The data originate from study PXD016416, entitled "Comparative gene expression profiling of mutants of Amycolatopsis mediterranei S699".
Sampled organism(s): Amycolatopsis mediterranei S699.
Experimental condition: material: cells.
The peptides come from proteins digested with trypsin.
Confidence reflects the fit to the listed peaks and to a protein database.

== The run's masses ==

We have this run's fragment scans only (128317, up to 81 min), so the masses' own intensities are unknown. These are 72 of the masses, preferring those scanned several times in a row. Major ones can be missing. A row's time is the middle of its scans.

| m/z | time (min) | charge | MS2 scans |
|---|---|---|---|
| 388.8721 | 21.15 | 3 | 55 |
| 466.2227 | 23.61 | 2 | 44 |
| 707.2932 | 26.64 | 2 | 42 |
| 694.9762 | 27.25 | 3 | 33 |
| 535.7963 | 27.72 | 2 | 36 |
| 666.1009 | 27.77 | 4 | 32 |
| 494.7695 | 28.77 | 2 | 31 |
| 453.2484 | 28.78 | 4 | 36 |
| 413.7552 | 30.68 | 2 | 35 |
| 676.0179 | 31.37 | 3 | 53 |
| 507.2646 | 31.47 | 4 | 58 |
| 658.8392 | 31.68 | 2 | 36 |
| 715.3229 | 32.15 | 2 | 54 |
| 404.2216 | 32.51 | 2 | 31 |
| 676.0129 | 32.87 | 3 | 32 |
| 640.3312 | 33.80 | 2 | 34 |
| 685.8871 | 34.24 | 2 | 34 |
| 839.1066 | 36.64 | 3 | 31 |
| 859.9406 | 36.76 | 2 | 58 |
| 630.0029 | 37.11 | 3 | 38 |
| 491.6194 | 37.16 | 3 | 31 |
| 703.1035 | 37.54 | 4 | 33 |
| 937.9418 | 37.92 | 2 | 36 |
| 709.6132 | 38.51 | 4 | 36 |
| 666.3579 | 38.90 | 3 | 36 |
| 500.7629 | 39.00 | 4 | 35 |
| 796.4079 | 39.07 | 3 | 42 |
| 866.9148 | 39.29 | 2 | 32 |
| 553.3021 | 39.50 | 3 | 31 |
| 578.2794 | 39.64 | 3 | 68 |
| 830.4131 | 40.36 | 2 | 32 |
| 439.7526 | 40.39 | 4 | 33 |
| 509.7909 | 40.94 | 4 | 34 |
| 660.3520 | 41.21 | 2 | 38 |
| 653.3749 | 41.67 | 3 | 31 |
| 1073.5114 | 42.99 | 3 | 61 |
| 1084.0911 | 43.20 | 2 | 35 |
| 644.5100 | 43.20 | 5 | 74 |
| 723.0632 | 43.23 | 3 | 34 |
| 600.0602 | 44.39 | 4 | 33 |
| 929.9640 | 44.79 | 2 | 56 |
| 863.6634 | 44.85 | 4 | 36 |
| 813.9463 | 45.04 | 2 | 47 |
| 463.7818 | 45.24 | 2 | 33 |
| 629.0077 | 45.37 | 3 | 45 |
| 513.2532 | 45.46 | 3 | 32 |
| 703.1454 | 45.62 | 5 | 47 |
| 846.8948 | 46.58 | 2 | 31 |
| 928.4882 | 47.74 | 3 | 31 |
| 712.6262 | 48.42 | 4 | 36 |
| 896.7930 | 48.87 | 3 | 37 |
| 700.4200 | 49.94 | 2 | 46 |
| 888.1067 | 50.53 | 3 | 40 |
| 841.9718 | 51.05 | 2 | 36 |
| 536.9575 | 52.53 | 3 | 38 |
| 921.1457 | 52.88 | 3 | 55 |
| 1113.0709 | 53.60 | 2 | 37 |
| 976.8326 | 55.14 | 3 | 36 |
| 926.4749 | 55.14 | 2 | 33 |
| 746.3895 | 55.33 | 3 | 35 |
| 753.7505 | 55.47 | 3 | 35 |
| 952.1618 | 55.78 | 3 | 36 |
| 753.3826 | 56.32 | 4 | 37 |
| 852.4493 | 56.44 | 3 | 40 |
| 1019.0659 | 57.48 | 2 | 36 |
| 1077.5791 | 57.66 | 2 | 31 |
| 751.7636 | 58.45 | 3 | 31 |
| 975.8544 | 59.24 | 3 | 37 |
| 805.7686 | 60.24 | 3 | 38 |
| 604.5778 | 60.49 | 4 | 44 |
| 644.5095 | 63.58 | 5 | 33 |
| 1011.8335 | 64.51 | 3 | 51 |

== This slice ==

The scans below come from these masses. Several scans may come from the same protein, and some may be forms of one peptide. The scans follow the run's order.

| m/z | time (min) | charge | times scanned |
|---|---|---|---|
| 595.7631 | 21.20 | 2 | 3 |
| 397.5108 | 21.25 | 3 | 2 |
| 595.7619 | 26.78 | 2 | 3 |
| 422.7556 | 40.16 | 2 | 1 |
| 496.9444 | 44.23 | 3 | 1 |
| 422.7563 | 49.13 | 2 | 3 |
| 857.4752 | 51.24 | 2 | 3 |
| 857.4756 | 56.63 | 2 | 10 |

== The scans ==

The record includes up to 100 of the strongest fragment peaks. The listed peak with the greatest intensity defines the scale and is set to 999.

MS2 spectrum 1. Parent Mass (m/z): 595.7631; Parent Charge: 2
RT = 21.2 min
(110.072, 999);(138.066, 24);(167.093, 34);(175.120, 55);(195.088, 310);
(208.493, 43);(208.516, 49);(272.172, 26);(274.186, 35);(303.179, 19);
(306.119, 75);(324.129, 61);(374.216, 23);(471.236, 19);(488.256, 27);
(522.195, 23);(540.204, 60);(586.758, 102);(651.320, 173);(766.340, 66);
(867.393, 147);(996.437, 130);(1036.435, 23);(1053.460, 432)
Possible identities:
* HGETDYNAAGR	secure, 99%
Identified fragments: 110.072 is Imm-H, 167.093 is a2, 175.120 is y1, 195.088 is b2, 303.179 is y3, 306.119 is b3-H2O, 324.129 is b3, 374.216 is y4, 471.236 is y5-NH3, 488.256 is y5, 522.195 is b5-H2O, 540.204 is b5, 586.758 is precursor-H2O²⁺, 651.320 is y6, 766.340 is y7, 867.393 is y8, 996.437 is y9, 1036.435 is y10-NH3, 1053.460 is y10

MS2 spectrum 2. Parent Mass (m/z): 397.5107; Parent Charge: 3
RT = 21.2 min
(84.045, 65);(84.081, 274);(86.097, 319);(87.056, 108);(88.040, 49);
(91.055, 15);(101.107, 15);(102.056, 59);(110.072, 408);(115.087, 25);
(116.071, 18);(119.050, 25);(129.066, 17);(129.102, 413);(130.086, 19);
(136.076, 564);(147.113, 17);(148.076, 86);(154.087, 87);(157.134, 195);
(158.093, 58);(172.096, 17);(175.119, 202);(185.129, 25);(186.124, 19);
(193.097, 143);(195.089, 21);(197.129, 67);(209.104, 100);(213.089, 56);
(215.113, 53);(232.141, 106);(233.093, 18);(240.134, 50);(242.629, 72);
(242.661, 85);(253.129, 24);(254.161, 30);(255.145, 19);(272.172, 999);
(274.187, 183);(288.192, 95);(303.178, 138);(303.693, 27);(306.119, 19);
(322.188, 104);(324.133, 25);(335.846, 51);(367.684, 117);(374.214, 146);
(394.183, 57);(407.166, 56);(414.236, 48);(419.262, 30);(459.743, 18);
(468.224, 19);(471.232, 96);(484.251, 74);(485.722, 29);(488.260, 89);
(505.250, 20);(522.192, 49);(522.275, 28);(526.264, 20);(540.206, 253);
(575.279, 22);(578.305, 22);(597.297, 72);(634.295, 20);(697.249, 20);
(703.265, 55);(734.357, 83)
Same neutral mass as scan 1, in a different charge state and at about the same time. Recurring here: scan 1's b2, b3, b5, y1, y3, y4 and y5.
Possible identities:
* HGETDYNAAGR	secure, 99%
Identified fragments: 84.045 is Imm-E-H2O, 87.056 is Imm-N, 88.040 is Imm-D, 102.056 is Imm-E, 110.072 is Imm-H, 136.076 is Imm-Y, 158.093 is y1-NH3, 175.119 is y1, 195.089 is b2, 213.089 is b4²⁺, 215.113 is y2-NH3, 232.141 is y2, 303.178 is y3, 306.119 is b3-H2O, 324.133 is b3, 374.214 is y4, 407.166 is b4-H2O, 471.232 is y5-NH3, 488.260 is y5, 522.192 is b5-H2O, 540.206 is b5, 634.295 is y6-NH3, 703.265 is b6

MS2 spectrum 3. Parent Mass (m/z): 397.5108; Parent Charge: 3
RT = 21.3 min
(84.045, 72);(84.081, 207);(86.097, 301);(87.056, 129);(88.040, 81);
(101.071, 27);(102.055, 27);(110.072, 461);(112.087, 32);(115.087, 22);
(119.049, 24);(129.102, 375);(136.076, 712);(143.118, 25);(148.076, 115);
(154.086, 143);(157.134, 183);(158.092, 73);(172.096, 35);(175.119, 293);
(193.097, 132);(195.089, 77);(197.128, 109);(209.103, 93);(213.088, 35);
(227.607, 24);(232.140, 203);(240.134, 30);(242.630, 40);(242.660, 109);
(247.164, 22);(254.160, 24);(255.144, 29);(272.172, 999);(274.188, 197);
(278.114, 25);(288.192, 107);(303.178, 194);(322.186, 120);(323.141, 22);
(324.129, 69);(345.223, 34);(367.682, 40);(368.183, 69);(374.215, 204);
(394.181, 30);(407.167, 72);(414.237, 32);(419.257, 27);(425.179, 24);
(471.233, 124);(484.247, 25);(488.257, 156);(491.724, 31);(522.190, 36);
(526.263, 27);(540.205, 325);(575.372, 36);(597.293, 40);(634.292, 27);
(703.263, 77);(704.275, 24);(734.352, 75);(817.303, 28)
Same precursor as scan 2 and at about the same time. The peaks in common include that scan's b3, b5, b6, y1, y2, y3, y4 and y5.
Possible identities:
* HGETDYNAAGR	secure, 99%
Identified fragments: 84.045 is Imm-E-H2O, 87.056 is Imm-N, 88.040 is Imm-D, 102.055 is Imm-E, 110.072 is Imm-H, 112.087 is Imm-R-NH3, 136.076 is Imm-Y, 158.092 is y1-NH3, 175.119 is y1, 195.089 is b2, 232.140 is y2, 278.114 is YN internal, 303.178 is y3, 324.129 is b3, 374.215 is y4, 407.167 is b4-H2O, 425.179 is b4, 471.233 is y5-NH3, 488.257 is y5, 522.190 is b5-H2O, 540.205 is b5, 634.292 is y6-NH3, 703.263 is b6, 817.303 is b7

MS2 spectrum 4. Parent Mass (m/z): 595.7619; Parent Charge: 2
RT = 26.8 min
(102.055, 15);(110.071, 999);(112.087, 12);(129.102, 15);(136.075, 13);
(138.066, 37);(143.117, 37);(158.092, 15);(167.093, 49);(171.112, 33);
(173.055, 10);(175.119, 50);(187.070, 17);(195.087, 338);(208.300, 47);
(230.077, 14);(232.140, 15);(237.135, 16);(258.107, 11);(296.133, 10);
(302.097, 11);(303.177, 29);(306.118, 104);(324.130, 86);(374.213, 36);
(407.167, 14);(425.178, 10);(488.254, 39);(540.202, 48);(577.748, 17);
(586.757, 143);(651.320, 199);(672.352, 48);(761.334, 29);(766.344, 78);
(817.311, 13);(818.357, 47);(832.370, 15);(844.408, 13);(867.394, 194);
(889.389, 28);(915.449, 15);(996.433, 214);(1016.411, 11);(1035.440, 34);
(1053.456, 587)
Same neutral mass as scan 2, at another charge, but 6 min later. Recurring here: that scan's b2, b3, b5, y1, y2, y3, y4 and y5.
Possible identities:
* HGETDYNAAGR	secure, 99%
Identified fragments: 102.055 is Imm-E, 110.071 is Imm-H, 112.087 is Imm-R-NH3, 136.075 is Imm-Y, 158.092 is y1-NH3, 167.093 is a2, 175.119 is y1, 187.070 is GE internal, 195.087 is b2, 232.140 is y2, 296.133 is a3, 303.177 is y3, 306.118 is b3-H2O, 324.130 is b3, 374.213 is y4, 407.167 is b4-H2O, 425.178 is b4, 488.254 is y5, 540.202 is b5, 586.757 is precursor-H2O²⁺, 651.320 is y6, 766.344 is y7, 817.311 is b7, 867.394 is y8, 996.433 is y9, 1016.411 is b10, 1035.440 is y10-H2O, 1053.456 is y10

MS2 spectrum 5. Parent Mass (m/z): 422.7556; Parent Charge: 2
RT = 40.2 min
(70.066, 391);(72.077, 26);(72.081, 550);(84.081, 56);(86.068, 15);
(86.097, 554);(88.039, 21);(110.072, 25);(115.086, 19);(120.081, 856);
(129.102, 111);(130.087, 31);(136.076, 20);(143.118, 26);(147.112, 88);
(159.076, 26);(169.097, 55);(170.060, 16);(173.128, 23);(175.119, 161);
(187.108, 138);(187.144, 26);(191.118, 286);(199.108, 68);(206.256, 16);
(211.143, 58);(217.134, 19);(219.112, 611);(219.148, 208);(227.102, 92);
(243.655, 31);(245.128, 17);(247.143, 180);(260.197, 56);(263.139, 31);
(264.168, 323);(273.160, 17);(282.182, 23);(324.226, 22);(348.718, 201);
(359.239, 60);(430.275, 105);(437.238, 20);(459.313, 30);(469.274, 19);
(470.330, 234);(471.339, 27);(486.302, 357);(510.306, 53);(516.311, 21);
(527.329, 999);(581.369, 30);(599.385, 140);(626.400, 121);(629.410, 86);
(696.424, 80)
Possible identities:
* FAVPALAR	secure, 99%
Identified fragments: 70.066 is Imm-P, 72.081 is Imm-V, 86.097 is Imm-L/I, 120.081 is Imm-F, 169.097 is PA internal, 175.119 is y1, 191.118 is a2, 219.112 is b2, 264.168 is y5²⁺, 282.182 is PAL internal, 359.239 is y3, 430.275 is y4, 510.306 is y5-NH3, 527.329 is y5, 626.400 is y6

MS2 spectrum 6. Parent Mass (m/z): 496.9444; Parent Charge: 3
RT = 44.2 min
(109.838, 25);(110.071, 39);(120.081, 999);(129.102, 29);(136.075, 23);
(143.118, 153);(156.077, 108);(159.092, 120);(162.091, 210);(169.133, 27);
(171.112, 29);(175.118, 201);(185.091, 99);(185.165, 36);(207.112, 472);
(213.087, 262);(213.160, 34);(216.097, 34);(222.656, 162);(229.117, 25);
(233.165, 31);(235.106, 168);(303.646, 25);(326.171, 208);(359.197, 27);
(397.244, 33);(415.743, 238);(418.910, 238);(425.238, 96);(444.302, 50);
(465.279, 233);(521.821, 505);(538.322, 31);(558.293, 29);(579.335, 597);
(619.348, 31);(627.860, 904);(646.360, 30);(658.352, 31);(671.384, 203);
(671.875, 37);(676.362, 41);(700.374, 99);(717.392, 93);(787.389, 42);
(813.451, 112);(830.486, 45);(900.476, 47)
Possible identities:
* FSPDLVIASDLRR	secure, 99%
Identified fragments: 120.081 is Imm-F, 175.118 is y1, 185.091 is SP internal, 185.165 is LV-CO internal, 207.112 is a2, 213.087 is PD internal, 213.160 is LV internal, 222.656 is y3²⁺, 229.117 is DL internal, 235.106 is b2, 326.171 is PDL internal, 359.197 is y6²⁺, 415.743 is y7²⁺, 418.910 is y11³⁺, 425.238 is PDLV internal, 444.302 is y3, 465.279 is y8²⁺, 521.821 is y9²⁺, 538.322 is PDLVI internal, 579.335 is y10²⁺, 619.348 is y11-NH3²⁺, 627.860 is y11²⁺, 646.360 is y5, 671.384 is y12²⁺, 700.374 is y6-NH3, 717.392 is y6, 813.451 is y7-NH3, 830.486 is y7

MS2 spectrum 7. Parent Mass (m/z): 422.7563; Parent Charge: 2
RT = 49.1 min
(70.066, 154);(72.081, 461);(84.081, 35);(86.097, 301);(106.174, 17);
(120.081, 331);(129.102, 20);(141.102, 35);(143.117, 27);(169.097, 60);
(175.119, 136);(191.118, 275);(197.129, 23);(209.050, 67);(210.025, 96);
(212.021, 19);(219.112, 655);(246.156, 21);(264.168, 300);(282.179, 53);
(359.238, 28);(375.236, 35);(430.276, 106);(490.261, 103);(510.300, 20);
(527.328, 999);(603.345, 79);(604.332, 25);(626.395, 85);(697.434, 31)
The same precursor as scan 5, but 9 min later. Shared peaks include scan 5's b2, y1, y3, y4, y5, y5²⁺ and y6.
Possible identities:
* FAVPALAR	secure, 99%
Identified fragments: 70.066 is Imm-P, 72.081 is Imm-V, 86.097 is Imm-L/I, 120.081 is Imm-F, 141.102 is PA-CO internal, 169.097 is PA internal, 175.119 is y1, 191.118 is a2, 197.129 is VP internal, 219.112 is b2, 246.156 is y2, 264.168 is y5²⁺, 282.179 is PAL internal, 359.238 is y3, 430.276 is y4, 510.300 is y5-NH3, 527.328 is y5, 626.395 is y6, 697.434 is y7

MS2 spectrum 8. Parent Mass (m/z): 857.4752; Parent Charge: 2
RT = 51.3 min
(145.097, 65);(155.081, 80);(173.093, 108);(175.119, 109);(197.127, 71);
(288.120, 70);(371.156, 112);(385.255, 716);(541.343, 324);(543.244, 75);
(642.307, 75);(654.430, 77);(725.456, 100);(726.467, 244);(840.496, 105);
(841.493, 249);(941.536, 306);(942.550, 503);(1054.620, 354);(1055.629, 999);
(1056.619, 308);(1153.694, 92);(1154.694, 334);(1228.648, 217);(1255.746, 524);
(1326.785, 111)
Possible identities:
* ATDTATVLTDAIGVPLR	secure, 99%
Identified fragments: 145.097 is a2, 155.081 is b2-H2O, 173.093 is b2, 175.119 is y1, 197.127 is VP internal, 288.120 is b3, 371.156 is b4-H2O, 385.255 is y3, 541.343 is y5, 543.244 is b6-H2O, 642.307 is b7-H2O, 654.430 is y6, 725.456 is y7, 840.496 is y8, 941.536 is y9, 1054.620 is y10, 1153.694 is y11

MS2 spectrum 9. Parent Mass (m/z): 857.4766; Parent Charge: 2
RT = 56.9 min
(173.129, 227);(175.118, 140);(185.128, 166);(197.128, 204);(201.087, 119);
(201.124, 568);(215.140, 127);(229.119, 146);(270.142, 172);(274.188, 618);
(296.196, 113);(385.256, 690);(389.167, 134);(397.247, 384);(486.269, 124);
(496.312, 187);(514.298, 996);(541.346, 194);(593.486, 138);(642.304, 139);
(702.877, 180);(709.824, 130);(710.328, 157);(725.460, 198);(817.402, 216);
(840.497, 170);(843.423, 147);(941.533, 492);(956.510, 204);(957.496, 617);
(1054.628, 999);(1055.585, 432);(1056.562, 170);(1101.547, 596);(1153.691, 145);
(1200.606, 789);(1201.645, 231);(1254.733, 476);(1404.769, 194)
The same precursor as scan 8, but 6 min later. Shared peaks include scan 8's y1, y3, y5, y7, y8, y9, y10 and y11.
Possible identities:
* ATDTATVLTDAIGVPLR	secure, 99%
Identified fragments: 175.118 is y1, 385.256 is y3, 389.167 is b4, 541.346 is y5, 642.304 is b7-H2O, 725.460 is y7, 840.497 is y8, 941.533 is y9, 1054.628 is y10, 1153.691 is y11, 1254.733 is y12

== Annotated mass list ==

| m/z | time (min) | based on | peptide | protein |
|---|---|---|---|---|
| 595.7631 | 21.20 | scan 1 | HGETDYNAAGR | phosphoglycerate mutase (2,3-diphosphoglycerate-dependent) (A0A9R0P326) |
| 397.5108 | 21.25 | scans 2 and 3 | HGETDYNAAGR | phosphoglycerate mutase (2,3-diphosphoglycerate-dependent) (A0A9R0P326) |
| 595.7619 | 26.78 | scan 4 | HGETDYNAAGR | phosphoglycerate mutase (2,3-diphosphoglycerate-dependent) (A0A9R0P326) |
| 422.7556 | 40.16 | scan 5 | FAVPALAR | phosphoglycerate mutase (2,3-diphosphoglycerate-dependent) (A0A9R0P326) |
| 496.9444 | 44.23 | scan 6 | FSPDLVIASDLRR | phosphoglycerate mutase (2,3-diphosphoglycerate-dependent) (A0A9R0P326) |
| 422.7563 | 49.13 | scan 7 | FAVPALAR | phosphoglycerate mutase (2,3-diphosphoglycerate-dependent) (A0A9R0P326) |
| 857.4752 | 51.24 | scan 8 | ATDTATVLTDAIGVPLR | phosphoglycerate mutase (2,3-diphosphoglycerate-dependent) (A0A9R0P326) |
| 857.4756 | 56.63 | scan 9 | ATDTATVLTDAIGVPLR | phosphoglycerate mutase (2,3-diphosphoglycerate-dependent) (A0A9R0P326) |

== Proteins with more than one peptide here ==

- Scans 1, 2, 3, 4, 5, 6, 7, 8 and 9: 4 peptides of phosphoglycerate mutase (2,3-diphosphoglycerate-dependent) (RAM_34335, A0A9R0P326). These scans cover residues 11-21 and 40-77 of its 204 residues.